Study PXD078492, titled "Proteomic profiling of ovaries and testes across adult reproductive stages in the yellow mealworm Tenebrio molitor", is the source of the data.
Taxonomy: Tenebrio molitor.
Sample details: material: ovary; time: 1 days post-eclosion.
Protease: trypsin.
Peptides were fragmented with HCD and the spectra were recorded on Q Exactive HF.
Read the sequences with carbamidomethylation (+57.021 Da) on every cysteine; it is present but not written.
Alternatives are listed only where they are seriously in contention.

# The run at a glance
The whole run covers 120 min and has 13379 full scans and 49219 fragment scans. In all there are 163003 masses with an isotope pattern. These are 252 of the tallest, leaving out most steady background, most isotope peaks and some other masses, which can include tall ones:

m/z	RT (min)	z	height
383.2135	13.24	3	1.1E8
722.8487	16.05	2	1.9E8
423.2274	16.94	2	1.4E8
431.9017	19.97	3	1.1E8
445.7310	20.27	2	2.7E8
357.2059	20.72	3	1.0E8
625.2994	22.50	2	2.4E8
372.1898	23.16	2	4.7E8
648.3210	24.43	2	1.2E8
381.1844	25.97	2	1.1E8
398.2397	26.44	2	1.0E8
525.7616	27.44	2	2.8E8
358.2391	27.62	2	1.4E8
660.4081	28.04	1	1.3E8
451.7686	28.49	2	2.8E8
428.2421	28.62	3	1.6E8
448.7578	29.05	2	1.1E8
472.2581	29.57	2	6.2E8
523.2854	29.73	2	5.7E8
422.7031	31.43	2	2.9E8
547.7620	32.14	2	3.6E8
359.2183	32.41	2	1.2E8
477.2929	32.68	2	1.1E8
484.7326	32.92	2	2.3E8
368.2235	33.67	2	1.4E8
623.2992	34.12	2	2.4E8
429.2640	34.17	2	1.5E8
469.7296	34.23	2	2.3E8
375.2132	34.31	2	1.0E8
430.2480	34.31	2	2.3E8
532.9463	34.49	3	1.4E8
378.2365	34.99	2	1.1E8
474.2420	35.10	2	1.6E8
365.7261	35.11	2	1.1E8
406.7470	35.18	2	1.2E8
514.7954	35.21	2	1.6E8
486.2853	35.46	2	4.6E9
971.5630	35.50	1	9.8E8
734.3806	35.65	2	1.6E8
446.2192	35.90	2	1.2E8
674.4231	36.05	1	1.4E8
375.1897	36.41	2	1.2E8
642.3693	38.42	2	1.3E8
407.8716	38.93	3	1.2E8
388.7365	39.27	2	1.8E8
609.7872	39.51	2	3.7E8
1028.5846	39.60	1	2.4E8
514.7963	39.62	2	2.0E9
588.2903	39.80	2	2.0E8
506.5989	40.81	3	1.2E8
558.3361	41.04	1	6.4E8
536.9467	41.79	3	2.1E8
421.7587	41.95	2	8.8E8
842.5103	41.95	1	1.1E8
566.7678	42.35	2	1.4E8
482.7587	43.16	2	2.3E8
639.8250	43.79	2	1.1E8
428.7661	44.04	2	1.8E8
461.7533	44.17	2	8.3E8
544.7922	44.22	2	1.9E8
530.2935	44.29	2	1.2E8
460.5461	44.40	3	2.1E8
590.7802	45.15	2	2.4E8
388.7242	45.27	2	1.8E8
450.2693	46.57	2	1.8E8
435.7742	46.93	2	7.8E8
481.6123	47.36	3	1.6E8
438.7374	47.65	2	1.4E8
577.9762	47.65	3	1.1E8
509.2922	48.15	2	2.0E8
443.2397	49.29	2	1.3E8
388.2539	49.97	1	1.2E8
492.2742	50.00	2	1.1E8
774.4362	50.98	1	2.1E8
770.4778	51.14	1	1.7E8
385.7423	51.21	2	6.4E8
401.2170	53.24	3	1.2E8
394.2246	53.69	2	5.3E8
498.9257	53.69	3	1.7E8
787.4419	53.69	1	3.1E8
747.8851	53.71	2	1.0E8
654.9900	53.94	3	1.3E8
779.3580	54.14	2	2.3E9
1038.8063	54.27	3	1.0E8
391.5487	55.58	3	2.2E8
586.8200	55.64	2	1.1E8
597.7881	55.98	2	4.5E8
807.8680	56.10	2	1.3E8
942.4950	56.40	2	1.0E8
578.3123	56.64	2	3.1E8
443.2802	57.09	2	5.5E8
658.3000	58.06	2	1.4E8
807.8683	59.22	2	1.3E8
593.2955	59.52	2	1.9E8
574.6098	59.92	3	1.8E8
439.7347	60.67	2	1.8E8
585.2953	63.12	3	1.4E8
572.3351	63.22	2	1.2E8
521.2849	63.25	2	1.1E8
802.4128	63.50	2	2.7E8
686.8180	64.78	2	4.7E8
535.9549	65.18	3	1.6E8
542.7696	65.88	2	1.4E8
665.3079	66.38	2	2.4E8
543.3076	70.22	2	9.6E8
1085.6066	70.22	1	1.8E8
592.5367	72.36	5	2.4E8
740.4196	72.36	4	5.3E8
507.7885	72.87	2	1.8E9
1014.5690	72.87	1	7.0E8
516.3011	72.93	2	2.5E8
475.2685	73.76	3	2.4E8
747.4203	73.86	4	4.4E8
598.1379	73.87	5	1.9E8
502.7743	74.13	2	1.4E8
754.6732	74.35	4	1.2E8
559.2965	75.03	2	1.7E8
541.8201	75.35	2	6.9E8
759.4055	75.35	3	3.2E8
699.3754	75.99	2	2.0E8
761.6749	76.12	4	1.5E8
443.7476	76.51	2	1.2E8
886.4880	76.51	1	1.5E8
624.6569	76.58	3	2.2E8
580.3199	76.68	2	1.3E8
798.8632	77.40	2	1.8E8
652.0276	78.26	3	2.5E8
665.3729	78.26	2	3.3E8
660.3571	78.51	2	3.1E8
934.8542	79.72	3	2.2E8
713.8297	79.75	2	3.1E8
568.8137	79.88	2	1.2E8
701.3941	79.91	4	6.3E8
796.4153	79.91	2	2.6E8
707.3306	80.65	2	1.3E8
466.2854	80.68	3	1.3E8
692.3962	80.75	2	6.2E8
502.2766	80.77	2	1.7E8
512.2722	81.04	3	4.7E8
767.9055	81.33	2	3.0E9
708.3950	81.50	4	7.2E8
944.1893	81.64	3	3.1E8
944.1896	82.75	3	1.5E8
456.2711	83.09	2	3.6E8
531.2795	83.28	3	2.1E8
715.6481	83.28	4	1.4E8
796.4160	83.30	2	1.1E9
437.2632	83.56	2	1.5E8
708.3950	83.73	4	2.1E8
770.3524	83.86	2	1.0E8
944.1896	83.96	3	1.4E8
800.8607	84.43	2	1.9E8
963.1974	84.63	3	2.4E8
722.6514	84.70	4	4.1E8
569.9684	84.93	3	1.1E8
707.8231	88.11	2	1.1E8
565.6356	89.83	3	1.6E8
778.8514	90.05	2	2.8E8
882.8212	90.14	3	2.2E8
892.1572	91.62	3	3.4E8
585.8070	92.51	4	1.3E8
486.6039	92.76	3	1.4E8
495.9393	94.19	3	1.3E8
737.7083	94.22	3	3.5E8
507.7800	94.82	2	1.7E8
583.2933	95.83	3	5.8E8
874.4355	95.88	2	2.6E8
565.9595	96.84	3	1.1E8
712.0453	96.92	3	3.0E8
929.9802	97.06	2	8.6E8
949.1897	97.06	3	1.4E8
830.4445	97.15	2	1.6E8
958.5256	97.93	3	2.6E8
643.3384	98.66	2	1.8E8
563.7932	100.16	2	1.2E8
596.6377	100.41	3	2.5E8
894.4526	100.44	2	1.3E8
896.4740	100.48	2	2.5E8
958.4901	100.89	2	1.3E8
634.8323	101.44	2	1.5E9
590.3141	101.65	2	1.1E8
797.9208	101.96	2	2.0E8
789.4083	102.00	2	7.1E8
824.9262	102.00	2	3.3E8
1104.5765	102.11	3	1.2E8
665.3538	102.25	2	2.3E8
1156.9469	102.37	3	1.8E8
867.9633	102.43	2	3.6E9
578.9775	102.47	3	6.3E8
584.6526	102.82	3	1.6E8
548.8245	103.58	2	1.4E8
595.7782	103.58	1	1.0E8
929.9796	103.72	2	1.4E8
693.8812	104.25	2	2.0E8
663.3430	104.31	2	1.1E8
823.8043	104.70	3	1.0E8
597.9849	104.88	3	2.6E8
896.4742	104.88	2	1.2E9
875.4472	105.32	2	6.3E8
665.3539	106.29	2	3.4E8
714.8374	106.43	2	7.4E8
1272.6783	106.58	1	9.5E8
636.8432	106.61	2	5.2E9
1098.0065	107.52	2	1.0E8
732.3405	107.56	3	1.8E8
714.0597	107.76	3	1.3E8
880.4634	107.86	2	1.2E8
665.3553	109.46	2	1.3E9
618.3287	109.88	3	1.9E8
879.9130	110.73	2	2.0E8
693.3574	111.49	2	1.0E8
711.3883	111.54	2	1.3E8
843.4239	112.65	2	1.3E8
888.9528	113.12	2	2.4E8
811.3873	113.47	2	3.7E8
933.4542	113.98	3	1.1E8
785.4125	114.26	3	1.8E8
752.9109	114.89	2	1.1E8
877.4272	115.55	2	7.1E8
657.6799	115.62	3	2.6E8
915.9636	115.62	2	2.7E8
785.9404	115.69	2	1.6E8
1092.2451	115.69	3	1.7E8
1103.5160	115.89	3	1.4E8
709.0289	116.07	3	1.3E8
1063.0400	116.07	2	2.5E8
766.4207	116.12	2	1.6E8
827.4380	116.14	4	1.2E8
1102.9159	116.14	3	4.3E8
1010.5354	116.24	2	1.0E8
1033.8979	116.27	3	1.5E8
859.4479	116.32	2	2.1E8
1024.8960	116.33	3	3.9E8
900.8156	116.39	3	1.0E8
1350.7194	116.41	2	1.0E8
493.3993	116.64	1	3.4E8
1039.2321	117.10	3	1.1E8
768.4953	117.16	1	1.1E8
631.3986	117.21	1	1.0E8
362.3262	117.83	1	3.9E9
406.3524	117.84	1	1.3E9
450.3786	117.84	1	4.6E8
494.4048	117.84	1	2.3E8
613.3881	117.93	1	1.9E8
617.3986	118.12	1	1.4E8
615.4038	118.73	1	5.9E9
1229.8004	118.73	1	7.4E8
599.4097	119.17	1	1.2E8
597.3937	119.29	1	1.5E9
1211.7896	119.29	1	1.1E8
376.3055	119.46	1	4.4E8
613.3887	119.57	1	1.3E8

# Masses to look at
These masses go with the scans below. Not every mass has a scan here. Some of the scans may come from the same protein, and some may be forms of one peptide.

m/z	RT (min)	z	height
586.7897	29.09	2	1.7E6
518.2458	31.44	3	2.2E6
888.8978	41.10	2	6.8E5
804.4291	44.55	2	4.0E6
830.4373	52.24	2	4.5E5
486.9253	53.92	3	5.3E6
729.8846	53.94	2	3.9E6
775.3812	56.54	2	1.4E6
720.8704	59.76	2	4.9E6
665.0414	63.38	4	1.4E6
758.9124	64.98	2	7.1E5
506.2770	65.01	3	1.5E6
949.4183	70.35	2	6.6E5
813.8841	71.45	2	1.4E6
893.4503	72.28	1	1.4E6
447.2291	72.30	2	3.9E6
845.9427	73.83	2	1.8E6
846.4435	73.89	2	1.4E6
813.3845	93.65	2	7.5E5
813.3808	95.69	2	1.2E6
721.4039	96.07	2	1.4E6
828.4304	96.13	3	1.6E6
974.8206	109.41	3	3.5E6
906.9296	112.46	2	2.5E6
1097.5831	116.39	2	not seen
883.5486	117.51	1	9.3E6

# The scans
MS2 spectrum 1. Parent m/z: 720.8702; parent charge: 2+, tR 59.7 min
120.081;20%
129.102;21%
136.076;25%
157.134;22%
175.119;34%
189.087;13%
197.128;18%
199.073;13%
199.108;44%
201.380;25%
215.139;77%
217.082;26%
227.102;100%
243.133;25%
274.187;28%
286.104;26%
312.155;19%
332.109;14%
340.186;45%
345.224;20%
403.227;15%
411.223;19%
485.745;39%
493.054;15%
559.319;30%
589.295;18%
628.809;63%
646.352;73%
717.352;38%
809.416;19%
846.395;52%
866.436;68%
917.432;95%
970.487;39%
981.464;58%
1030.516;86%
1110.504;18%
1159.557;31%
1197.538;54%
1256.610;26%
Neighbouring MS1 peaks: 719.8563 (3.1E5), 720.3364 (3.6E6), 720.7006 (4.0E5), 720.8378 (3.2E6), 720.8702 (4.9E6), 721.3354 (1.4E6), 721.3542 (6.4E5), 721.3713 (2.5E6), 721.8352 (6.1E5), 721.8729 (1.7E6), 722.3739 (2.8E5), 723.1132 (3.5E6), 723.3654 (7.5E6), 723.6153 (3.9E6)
Hits:
1. LAPELAEQEDVAR (99%)
From: Chitin-binding type-2 domain-containing protein (GEV33_012838, A0A8J6H8U1)
Annotated peaks: 175.119 = y1 +R, 345.224 = y3 +VA, 589.295 = y5 +ED, 717.352 = y6 +Q, 846.395 = y7 +E, 917.432 = y8 +A, 1030.516 = y9 +L, 1159.557 = y10 +E, 1256.610 = y11 +P, 628.809 = y11²⁺, 411.223 = b4, 157.134 = a2, 340.186 = internal PEL
Probably co-isolated: ELSEDGYSGVEVR (2+), giving 243.133 = b2, 274.187 = y2, 403.227 = y3, 559.319 = y5, 646.352 = y6, 809.416 = y7, 866.436 = y8, 981.464 = y9, 1110.504 = y10, 1197.538 = y11

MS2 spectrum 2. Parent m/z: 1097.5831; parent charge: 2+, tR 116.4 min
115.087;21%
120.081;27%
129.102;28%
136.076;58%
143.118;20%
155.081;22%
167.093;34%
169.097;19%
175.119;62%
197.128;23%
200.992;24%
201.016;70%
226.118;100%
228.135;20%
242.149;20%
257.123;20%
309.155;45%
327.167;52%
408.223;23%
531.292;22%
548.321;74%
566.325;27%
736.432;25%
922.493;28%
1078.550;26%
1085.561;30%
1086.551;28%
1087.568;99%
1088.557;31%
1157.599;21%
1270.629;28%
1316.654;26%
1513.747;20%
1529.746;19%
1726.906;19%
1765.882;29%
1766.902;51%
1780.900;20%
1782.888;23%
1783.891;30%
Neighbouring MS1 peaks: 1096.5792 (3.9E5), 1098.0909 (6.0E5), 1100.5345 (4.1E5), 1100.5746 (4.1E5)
Hits: unassigned

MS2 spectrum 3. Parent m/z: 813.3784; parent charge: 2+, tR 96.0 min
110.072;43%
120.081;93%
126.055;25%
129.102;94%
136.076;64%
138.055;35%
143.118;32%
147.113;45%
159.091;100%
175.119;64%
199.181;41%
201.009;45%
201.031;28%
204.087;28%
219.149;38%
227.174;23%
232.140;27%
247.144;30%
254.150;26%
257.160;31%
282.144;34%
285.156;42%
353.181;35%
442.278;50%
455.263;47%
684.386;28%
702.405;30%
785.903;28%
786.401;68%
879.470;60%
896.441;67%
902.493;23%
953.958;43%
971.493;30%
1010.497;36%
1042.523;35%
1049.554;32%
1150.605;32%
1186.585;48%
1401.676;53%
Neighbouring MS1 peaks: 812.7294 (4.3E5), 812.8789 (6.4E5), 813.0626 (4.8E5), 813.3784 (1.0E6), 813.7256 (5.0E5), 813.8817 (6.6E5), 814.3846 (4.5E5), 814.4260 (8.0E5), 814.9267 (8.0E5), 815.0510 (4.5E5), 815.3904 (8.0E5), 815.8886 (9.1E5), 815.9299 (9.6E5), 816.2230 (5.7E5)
Hits:
1. SSDGETFEVDVEIAK (90%)
From: Uncharacterized protein (GEV33_013308, A0A8J6H7V6)
Annotated peaks: 147.113 = y1 +K, 902.493 = y8, 1049.554 = y9 +F, 1150.605 = y10 +T, 129.102 = y1-H2O, 120.081 = imm F

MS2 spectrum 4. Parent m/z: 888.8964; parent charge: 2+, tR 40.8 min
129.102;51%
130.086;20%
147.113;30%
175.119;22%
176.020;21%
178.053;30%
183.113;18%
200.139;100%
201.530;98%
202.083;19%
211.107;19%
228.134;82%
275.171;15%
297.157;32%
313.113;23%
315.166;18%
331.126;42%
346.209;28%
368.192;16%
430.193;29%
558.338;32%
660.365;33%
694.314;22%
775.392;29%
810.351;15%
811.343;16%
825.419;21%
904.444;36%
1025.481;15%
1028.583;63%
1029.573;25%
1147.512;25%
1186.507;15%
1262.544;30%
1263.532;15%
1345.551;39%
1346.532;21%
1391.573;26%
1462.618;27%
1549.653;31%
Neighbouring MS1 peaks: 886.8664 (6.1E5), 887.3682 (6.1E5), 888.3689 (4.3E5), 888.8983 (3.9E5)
Hits:
1. NLSAEDNEEDGGSLAQK (99%)
From: Kinesin heavy chain (GEV33_013863, A0A8J6L295)
Annotated peaks: 147.113 = y1 +K, 275.171 = y2 +Q, 346.209 = y3 +A, 660.365 = y7, 775.392 = y8 +D, 904.444 = y9 +E, 1147.512 = y11 +NE, 1262.544 = y12 +D, 1391.573 = y13 +E, 1462.618 = y14 +A, 1549.653 = y15 +S, 228.134 = b2 +NL, 315.166 = b3 +S, 129.102 = y1-H2O, 130.086 = y1-NH3, 211.107 = b2-NH3, 297.157 = b3-H2O, 368.192 = b4-H2O, 200.139 = a2, 202.083 = internal GGS

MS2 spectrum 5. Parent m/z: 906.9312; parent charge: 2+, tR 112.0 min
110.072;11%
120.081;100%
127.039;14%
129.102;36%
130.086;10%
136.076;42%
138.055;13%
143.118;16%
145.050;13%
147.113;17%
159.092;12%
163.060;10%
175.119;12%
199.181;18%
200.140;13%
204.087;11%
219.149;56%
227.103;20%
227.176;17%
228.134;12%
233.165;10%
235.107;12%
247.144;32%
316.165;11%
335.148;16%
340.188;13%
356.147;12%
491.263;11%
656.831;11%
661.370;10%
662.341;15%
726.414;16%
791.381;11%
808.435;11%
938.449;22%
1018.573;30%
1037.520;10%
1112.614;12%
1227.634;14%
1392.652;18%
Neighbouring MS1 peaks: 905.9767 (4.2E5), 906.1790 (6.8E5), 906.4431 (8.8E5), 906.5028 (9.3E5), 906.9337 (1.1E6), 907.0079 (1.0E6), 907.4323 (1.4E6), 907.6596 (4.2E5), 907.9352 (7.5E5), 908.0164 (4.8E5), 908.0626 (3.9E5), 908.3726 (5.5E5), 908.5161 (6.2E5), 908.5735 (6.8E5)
Hits:
1. FVSSPEEVFESIEEGK (90%)
From: Kinesin heavy chain (GEV33_013863, A0A8J6L295)
Annotated peaks: 147.113 = y1 +K, 662.341 = y6, 791.381 = y7 +E, 938.449 = y8 +F, 1037.520 = y9 +V, 1392.652 = y12 +PEE, 247.144 = b2 +FV, 129.102 = y1-H2O, 130.086 = y1-NH3, 316.165 = b3-H2O, 219.149 = a2, 227.103 = internal PE, 356.147 = internal PEE, 120.081 = imm F

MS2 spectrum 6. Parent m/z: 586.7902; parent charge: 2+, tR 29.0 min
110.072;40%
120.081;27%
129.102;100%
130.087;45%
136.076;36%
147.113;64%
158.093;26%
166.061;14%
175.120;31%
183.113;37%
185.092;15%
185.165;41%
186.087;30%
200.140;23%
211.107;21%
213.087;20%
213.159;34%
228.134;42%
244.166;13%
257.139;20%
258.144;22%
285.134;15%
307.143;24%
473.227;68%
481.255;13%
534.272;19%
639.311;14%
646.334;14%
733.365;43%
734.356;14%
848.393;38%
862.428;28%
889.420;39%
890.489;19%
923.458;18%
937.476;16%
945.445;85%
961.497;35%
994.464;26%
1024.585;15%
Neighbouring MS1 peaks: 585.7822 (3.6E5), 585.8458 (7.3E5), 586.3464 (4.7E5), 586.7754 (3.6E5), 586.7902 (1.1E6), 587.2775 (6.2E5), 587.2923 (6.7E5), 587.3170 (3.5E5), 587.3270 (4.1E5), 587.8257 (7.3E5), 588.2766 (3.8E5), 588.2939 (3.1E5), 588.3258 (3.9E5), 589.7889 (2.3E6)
Hits:
1. INPDAQNLCK (99%)
From: 26S proteasome non-ATPase regulatory subunit 13 (GEV33_007293, A0A8J6LD55)
Annotated peaks: 147.113 = y1 +K, 307.143 = y2 +C, 534.272 = y4 +NL, 733.365 = y6 +AQ, 848.393 = y7 +D, 945.445 = y8 +P, 473.227 = y8²⁺, 228.134 = b2 +IN, 639.311 = b6, 129.102 = y1-H2O, 130.087 = y1-NH3, 211.107 = b2-NH3, 200.140 = a2

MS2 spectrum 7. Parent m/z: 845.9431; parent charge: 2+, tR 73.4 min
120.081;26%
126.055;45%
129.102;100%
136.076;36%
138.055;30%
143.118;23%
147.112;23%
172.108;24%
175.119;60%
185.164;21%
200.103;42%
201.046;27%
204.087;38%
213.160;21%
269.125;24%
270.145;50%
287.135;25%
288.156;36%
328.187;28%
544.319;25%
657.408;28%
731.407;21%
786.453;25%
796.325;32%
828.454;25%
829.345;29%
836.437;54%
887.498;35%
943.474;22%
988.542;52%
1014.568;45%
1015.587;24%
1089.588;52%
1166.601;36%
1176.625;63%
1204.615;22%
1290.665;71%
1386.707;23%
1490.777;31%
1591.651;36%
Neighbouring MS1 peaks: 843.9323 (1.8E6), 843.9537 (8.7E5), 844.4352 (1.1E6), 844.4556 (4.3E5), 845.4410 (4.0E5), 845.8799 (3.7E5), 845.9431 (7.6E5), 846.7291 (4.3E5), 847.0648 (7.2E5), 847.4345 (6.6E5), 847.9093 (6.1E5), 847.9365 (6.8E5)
Hits:
1. QASLNSTTTELQQLR isolated at M+1 (99%)
From: Kinesin heavy chain (GEV33_013863, A0A8J6L295)
Annotated peaks: 175.119 = y1 +R, 544.319 = y4 +QQL, 657.408 = y5 +L, 786.453 = y6 +E, 887.498 = y7 +T, 988.542 = y8 +T, 1089.588 = y9 +T, 1176.625 = y10 +S, 1290.665 = y11 +N, 1490.777 = y13 +SL, 200.103 = b2 +QA, 287.135 = b3 +S, 1386.707 = y12-NH3, 269.125 = b3-H2O, 172.108 = a2, 836.437 = precursor-H2O²⁺

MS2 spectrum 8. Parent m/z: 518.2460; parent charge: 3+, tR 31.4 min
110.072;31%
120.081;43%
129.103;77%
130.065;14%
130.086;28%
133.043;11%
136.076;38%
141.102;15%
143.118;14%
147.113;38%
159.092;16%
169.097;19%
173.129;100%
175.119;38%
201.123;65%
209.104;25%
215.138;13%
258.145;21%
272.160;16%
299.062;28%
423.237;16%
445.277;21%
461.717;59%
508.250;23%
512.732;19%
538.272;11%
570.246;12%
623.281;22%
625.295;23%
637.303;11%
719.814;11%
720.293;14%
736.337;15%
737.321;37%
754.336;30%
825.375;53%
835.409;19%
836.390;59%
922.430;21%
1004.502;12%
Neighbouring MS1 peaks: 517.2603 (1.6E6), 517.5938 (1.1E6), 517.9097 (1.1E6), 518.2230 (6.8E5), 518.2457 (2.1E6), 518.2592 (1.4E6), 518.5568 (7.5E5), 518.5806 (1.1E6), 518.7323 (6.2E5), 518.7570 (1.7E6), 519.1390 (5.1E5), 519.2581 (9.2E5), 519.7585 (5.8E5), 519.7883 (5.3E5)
Hits:
1. NDFTASEEEQVRK (90%)
From: Uncharacterized protein (GEV33_013308, A0A8J6H7V6)
Annotated peaks: 147.113 = y1 +K, 1004.502 = y8, 538.272 = y9²⁺ +A, 129.103 = y1-H2O, 130.086 = y1-NH3, 120.081 = imm F

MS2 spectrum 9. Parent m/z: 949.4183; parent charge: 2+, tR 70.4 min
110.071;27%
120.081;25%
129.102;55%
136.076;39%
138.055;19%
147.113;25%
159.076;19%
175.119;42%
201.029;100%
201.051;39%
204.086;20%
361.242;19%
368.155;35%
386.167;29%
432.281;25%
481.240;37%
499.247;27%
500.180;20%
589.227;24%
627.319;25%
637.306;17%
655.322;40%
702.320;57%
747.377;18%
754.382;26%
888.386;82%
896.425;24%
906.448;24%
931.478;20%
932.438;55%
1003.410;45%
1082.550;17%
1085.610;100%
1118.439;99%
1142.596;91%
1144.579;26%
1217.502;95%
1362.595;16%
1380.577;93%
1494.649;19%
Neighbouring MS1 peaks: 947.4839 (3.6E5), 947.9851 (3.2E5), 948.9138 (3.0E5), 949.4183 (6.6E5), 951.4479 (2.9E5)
Hits:
1. SASGTLYVDDGESYNYR isolated at M+1 (99%)
From: Uncharacterized protein (GEV33_008631, A0A8J6LHW9)
Annotated peaks: 175.119 = y1 +R, 702.320 = y5, 888.386 = y7 +GE, 1003.410 = y8 +D, 1118.439 = y9 +D, 1217.502 = y10 +V, 1380.577 = y11 +Y, 159.076 = b2 +SA, 386.167 = b5-H2O, 499.247 = b6-H2O, 136.076 = imm Y

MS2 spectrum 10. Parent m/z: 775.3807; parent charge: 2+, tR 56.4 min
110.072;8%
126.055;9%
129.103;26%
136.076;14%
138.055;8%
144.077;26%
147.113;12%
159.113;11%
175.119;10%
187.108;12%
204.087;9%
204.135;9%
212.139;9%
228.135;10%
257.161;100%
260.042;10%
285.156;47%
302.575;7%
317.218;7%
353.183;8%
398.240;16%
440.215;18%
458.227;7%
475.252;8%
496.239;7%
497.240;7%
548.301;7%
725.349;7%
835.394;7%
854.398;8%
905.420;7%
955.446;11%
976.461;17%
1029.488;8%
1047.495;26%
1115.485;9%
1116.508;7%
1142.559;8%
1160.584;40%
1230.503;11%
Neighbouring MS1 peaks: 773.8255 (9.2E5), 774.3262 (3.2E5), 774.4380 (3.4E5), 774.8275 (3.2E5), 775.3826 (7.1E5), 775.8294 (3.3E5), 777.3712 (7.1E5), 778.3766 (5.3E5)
Hits: unassigned

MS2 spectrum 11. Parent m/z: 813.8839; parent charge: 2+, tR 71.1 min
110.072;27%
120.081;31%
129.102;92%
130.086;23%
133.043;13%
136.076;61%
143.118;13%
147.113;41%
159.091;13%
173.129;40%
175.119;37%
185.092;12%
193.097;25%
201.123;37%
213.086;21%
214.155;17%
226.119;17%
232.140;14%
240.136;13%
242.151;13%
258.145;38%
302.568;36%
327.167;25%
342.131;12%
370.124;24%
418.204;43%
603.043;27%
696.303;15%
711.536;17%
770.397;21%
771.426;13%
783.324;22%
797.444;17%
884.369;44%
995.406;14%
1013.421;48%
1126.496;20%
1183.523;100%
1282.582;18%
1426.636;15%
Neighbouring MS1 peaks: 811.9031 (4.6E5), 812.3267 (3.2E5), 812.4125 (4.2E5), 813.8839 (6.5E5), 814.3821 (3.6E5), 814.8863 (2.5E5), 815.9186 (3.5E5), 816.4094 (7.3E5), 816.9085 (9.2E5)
Hits:
1. SLGSVGLETSYDGEGR (99%)
From: Uncharacterized protein (GEV33_008631, A0A8J6LHW9)
Annotated peaks: 175.119 = y1 +R, 232.140 = y2 +G, 418.204 = y4 +GE, 696.303 = y6 +YD, 783.324 = y7 +S, 884.369 = y8 +T, 1013.421 = y9 +E, 1126.496 = y10 +L, 1183.523 = y11 +G, 1282.582 = y12 +V, 1426.636 = y14 +GS, 201.123 = b2 +SL, 258.145 = b3 +G, 995.406 = y9-H2O, 240.136 = b3-H2O, 327.167 = b4-H2O, 173.129 = a2, 136.076 = imm Y

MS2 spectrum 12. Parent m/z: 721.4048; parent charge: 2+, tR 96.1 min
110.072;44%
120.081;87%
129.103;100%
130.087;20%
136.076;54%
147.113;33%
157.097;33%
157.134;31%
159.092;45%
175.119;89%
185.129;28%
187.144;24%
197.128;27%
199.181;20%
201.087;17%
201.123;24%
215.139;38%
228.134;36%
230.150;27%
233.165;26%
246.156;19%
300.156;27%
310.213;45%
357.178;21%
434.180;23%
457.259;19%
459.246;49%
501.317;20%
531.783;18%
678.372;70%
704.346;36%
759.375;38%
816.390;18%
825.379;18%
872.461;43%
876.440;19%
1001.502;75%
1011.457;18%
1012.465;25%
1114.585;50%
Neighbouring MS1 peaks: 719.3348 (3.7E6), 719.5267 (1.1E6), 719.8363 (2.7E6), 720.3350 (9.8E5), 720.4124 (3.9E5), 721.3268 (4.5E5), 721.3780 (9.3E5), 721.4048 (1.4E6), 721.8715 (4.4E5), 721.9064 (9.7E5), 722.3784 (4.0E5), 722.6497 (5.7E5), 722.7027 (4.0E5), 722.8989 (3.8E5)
Hits:
1. LTIIEINNELNR (99%)
From: Lipoamide acyltransferase component of branched-chain alpha-keto acid dehydrogenase complex, mitochondrial (GEV33_003520, A0A8J6HR24)
Annotated peaks: 175.119 = y1 +R, 759.375 = y6, 872.461 = y7 +I, 1001.502 = y8 +E, 1114.585 = y9 +I, 215.139 = b2 +LT, 197.128 = b2-H2O, 310.213 = b3-H2O, 187.144 = a2, 357.178 = internal EIN

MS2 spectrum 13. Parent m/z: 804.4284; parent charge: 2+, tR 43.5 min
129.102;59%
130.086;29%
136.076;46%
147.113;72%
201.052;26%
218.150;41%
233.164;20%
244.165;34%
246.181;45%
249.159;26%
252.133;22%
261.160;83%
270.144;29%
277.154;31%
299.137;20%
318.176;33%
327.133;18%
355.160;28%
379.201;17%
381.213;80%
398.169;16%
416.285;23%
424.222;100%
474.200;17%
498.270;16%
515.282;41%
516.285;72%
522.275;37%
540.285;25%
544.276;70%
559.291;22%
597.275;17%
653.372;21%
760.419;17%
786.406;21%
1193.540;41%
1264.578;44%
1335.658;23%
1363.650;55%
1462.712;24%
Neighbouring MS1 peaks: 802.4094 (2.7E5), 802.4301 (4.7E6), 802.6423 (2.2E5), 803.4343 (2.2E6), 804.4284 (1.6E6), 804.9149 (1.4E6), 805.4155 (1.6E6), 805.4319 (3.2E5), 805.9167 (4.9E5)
Hits: none found
Some peaks fit a peptide that may have been co-isolated: IYVNSDRETDAVVK (2+), giving 147.113 = y1, 246.181 = y2, 277.154 = b2, 416.285 = y4, 1193.540 = b10, 1264.578 = b11, 1363.650 = b12, 1462.712 = b13

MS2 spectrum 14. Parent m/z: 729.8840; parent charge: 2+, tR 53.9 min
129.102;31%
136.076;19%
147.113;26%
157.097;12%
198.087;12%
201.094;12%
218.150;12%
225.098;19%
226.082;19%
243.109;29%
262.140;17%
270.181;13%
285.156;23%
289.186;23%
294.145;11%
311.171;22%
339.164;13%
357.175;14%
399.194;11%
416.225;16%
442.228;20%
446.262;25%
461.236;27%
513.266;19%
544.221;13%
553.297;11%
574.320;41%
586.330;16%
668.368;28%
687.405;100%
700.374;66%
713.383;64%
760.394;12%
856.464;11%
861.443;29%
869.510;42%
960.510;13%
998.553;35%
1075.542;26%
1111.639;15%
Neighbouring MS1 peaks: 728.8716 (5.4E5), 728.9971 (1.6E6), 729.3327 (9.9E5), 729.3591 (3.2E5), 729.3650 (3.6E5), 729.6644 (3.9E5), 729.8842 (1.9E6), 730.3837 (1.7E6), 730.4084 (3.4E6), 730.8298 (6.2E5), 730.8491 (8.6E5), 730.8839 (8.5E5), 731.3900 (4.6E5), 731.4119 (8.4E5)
Hits:
1. VGQVDVTSSPGLSGR (99%)
From: Thioredoxin domain-containing protein (GEV33_008089, A0A8J6HI49)
Annotated peaks: 586.330 = y6, 760.394 = y8 +SS, 861.443 = y9 +T, 960.510 = y10 +V, 1075.542 = y11 +D, 157.097 = b2 +VG, 285.156 = b3 +Q, 129.102 = a2

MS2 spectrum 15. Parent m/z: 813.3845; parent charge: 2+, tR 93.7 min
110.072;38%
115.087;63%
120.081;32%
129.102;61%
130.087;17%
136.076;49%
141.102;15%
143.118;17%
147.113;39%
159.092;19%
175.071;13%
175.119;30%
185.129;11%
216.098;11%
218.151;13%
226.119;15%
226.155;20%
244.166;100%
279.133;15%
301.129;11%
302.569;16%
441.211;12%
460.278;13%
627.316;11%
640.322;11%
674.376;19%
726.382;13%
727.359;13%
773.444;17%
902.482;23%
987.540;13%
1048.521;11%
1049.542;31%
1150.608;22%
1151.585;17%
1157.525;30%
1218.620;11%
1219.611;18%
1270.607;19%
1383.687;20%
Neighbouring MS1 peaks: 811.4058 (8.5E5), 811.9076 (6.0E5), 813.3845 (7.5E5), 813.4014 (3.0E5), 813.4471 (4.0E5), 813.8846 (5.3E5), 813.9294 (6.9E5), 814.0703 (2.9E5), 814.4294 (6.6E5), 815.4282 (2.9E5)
Same precursor as scan 3, but 2 min earlier. Shared peaks include that scan's y1, y8, y9 and y10.
Hits:
1. SSDGETFEVDVEIAK (99%)
From: Uncharacterized protein (GEV33_013308, A0A8J6H7V6)
Annotated peaks: 147.113 = y1 +K, 218.151 = y2 +A, 460.278 = y4 +EI, 674.376 = y6 +DV, 773.444 = y7 +V, 902.482 = y8 +E, 1049.542 = y9 +F, 1150.608 = y10 +T, 640.322 = y11²⁺ +E, 175.071 = b2 +SS, 129.102 = y1-H2O, 130.087 = y1-NH3, 120.081 = imm F
Probably co-isolated: ALGNFHSLSDDILPK (2+), giving 185.129 = b2, 244.166 = y2, 987.540 = y9, 1157.525 = b11, 1270.607 = b12, 1383.687 = b13

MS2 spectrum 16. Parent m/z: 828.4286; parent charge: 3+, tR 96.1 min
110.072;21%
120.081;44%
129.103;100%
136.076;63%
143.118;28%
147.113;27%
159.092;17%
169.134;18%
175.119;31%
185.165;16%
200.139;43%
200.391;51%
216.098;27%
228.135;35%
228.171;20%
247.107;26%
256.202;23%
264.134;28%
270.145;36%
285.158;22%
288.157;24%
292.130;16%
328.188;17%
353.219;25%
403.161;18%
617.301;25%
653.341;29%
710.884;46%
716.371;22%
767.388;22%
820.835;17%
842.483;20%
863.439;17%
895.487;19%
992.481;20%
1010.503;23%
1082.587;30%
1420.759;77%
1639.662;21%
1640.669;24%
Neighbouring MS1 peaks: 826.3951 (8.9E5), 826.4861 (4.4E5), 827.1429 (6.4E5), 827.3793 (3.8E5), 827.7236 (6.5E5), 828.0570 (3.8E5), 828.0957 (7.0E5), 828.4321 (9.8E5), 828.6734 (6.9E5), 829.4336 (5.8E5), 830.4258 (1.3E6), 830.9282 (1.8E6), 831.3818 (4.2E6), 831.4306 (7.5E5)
Hits:
1. QYQGTGVTNIPVTLDKNPAFYR isolated at M+1 (85%)
From: Uncharacterized protein (GEV33_008631, A0A8J6LHW9)
Annotated peaks: 175.119 = y1 +R, 653.341 = y5, 767.388 = y6 +N, 895.487 = y7 +K, 1010.503 = y8 +D, 1420.759 = y12, 710.884 = y12²⁺, 292.130 = b2 +QY, 403.161 = b3-NH3, 264.134 = a2, 216.098 = internal GTG, 120.081 = imm F, 136.076 = imm Y

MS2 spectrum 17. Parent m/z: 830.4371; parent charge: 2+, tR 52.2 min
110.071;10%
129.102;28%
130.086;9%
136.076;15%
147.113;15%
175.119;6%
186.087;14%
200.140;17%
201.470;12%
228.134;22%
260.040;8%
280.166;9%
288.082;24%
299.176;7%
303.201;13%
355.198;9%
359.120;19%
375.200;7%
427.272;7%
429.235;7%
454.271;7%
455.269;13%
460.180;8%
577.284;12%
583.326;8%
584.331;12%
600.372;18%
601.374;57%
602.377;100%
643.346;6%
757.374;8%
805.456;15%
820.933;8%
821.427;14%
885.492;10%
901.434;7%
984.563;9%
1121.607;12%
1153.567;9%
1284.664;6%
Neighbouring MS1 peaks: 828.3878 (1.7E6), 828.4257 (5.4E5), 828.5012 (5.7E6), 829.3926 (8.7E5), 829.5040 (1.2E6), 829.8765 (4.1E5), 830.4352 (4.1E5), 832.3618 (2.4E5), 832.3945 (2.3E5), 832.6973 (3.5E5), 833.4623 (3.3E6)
Hits:
1. QFVYHVELNRPEK isolated at M+1 (99%)
From: Chitin-binding type-2 domain-containing protein (GEV33_012838, A0A8J6H8U1)
Annotated peaks: 147.113 = y1 +K, 643.346 = y5, 885.492 = y7 +EL, 984.563 = y8 +V, 1121.607 = y9 +H, 1284.664 = y10 +Y, 375.200 = b3 +QFV, 129.102 = y1-H2O, 130.086 = y1-NH3, 355.198 = y3-H2O, 757.374 = b6-NH3, 820.933 = precursor-H2O²⁺, 821.427 = precursor-NH3²⁺, 110.071 = imm H, 136.076 = imm Y

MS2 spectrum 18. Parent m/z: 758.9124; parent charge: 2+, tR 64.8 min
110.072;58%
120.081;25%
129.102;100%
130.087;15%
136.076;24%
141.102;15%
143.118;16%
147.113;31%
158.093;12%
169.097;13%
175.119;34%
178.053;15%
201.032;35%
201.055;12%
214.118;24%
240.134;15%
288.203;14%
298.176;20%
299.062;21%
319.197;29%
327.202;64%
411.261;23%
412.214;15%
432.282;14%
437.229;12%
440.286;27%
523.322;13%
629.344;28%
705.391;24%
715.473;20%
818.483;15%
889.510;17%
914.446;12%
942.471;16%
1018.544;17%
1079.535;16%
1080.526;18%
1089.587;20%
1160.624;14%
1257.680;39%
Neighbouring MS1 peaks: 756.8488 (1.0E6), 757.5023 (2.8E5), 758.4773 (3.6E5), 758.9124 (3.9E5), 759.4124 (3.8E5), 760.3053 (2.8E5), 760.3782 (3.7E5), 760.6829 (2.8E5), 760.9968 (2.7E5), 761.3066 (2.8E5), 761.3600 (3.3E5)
Hits:
1. KMPAAEALSSGLVSR (99%)
From: Chitin-binding type-2 domain-containing protein (GEV33_012838, A0A8J6H8U1)
Annotated peaks: 175.119 = y1 +R, 705.391 = y7, 818.483 = y8 +L, 889.510 = y9 +A, 1018.544 = y10 +E, 1089.587 = y11 +A, 1160.624 = y12 +A, 1257.680 = y13 +P, 629.344 = y13²⁺, 158.093 = y1-NH3, 240.134 = internal PAA

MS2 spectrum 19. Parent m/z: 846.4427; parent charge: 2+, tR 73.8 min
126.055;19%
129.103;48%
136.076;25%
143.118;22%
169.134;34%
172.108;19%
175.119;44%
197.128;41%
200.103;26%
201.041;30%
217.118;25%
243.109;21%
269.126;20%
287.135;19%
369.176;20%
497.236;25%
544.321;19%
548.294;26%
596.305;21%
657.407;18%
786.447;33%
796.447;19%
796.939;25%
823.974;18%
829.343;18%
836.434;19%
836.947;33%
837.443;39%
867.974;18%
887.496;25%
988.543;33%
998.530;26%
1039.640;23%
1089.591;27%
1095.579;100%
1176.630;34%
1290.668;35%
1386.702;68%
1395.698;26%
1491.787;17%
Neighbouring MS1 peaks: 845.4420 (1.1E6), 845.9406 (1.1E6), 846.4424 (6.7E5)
Hits:
1. QASLNSTTTELQQLR isolated at M+2 (99%)
From: Kinesin heavy chain (GEV33_013863, A0A8J6L295)
Annotated peaks: 175.119 = y1 +R, 544.321 = y4 +QQL, 657.407 = y5 +L, 786.447 = y6 +E, 887.496 = y7 +T, 988.543 = y8 +T, 1089.591 = y9 +T, 1176.630 = y10 +S, 1290.668 = y11 +N, 200.103 = b2 +QA, 287.135 = b3 +S, 269.126 = b3-H2O, 497.236 = b5-NH3, 172.108 = a2, 836.434 = precursor-H2O²⁺

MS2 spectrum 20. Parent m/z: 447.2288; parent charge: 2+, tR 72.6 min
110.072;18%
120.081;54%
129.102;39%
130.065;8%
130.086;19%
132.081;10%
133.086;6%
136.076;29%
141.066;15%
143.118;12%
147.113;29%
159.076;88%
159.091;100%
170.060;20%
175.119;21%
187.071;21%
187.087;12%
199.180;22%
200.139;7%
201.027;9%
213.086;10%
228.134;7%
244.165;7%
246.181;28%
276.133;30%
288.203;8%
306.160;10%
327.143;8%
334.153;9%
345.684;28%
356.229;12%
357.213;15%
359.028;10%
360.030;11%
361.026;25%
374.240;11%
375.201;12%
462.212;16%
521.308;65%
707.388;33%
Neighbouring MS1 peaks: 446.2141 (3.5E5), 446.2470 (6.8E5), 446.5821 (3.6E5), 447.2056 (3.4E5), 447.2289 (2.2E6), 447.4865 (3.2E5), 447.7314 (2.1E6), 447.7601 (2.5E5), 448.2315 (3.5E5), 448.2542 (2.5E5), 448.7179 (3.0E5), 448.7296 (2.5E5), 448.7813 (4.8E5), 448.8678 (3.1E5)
Hits:
1. DAWFQVK (99%)
From: Chitin-binding type-2 domain-containing protein (GEV33_012838, A0A8J6H8U1)
Annotated peaks: 147.113 = y1 +K, 246.181 = y2 +V, 374.240 = y3 +Q, 521.308 = y4 +F, 707.388 = y5 +W, 187.071 = b2 +DA, 129.102 = y1-H2O, 130.086 = y1-NH3, 356.229 = y3-H2O, 357.213 = y3-NH3, 345.684 = y5-NH3²⁺, 159.076 = a2, 200.139 = internal QV-CO, 228.134 = internal QV, 276.133 = internal FQ, 306.160 = internal WF-CO, 334.153 = internal WF, 375.201 = internal FQV, 462.212 = internal WFQ, 120.081 = imm F, 159.091 = imm W

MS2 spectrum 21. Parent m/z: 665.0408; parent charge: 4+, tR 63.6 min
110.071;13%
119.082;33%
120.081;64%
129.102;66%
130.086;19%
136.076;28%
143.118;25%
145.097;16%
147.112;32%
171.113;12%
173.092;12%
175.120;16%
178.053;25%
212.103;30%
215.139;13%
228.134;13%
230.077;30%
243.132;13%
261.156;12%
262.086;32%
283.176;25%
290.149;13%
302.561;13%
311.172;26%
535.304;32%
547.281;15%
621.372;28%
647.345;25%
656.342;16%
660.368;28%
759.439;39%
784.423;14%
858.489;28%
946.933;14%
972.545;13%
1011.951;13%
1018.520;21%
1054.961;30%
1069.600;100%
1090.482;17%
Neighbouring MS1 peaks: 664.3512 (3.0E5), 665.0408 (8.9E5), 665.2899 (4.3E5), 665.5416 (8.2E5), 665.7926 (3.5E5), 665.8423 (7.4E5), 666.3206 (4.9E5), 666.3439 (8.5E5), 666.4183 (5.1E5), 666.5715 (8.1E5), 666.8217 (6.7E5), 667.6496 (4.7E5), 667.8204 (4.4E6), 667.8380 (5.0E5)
Hits:
1. NDFTASEEEQVRKENEWCEEK (90%)
From: Uncharacterized protein (GEV33_013308, A0A8J6H7V6)
Annotated peaks: 147.112 = y1 +K, 1054.961 = y16²⁺, 1090.482 = y17²⁺ +A, 230.077 = b2 +ND, 129.102 = y1-H2O, 130.086 = y1-NH3, 120.081 = imm F

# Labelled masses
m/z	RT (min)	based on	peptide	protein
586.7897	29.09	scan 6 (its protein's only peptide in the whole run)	INPDAQNLCK	26S proteasome non-ATPase regulatory subunit 13 (A0A8J6LD55) (rests on one peptide)
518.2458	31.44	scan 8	NDFTASEEEQVRK	Uncharacterized protein (A0A8J6H7V6)
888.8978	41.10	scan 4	NLSAEDNEEDGGSLAQK	Kinesin heavy chain (A0A8J6L295)
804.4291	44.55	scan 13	unlabelled	-
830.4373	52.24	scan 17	QFVYHVELNRPEK isolated at M+1	Chitin-binding type-2 domain-containing protein (A0A8J6H8U1)
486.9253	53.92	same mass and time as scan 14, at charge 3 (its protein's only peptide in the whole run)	VGQVDVTSSPGLSGR	Thioredoxin domain-containing protein (A0A8J6HI49) (rests on one peptide)
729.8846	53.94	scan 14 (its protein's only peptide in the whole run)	VGQVDVTSSPGLSGR	Thioredoxin domain-containing protein (A0A8J6HI49) (rests on one peptide)
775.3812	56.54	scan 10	unlabelled	-
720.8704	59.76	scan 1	LAPELAEQEDVAR	Chitin-binding type-2 domain-containing protein (A0A8J6H8U1)
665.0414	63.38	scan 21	NDFTASEEEQVRKENEWCEEK	Uncharacterized protein (A0A8J6H7V6)
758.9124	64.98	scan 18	KMPAAEALSSGLVSR	Chitin-binding type-2 domain-containing protein (A0A8J6H8U1)
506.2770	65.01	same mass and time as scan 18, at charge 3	KMPAAEALSSGLVSR	Chitin-binding type-2 domain-containing protein (A0A8J6H8U1)
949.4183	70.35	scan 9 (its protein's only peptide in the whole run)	SASGTLYVDDGESYNYR isolated at M+1	Uncharacterized protein (A0A8J6LHW9) (rests on one peptide)
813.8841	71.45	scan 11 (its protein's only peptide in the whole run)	SLGSVGLETSYDGEGR	Uncharacterized protein (A0A8J6LHW9) (rests on one peptide)
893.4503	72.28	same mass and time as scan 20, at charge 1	DAWFQVK	Chitin-binding type-2 domain-containing protein (A0A8J6H8U1)
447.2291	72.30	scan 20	DAWFQVK	Chitin-binding type-2 domain-containing protein (A0A8J6H8U1)
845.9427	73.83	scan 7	QASLNSTTTELQQLR isolated at M+1	Kinesin heavy chain (A0A8J6L295)
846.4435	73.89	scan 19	QASLNSTTTELQQLR isolated at M+2	Kinesin heavy chain (A0A8J6L295)
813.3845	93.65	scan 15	SSDGETFEVDVEIAK	Uncharacterized protein (A0A8J6H7V6)
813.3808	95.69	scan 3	SSDGETFEVDVEIAK	Uncharacterized protein (A0A8J6H7V6)
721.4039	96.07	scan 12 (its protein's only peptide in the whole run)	LTIIEINNELNR	Lipoamide acyltransferase component of branched-chain alpha-keto acid dehydrogenase complex, mitochondrial (A0A8J6HR24) (rests on one peptide)
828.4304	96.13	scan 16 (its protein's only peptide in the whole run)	QYQGTGVTNIPVTLDKNPAFYR isolated at M+1	Uncharacterized protein (A0A8J6LHW9) (rests on one peptide)
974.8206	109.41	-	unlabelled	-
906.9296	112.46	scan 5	FVSSPEEVFESIEEGK	Kinesin heavy chain (A0A8J6L295)
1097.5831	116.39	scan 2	unlabelled	-
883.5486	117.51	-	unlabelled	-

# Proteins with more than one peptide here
- Scans 1, 17, 18 and 20: 4 peptides of Chitin-binding type-2 domain-containing protein (GEV33_012838, A0A8J6H8U1). These scans cover residues 1761-1773, 1822-1834, 1887-1893 and 1928-1942 of its 1991 residues.
- Scans 3, 8, 15 and 21: 3 peptides of Uncharacterized protein (GEV33_013308, A0A8J6H7V6). These scans cover residues 309-323 and 443-463 of its 463 residues.
- Scans 4, 5, 7 and 19: 3 peptides of Kinesin heavy chain (GEV33_013863, A0A8J6L295). These scans cover residues 148-163, 510-524 and 908-924 of its 1092 residues.
- Scans 9, 11 and 16: 3 peptides of Uncharacterized protein (GEV33_008631, A0A8J6LHW9). These scans cover residues 133-154, 188-204 and 257-272 of its 708 residues.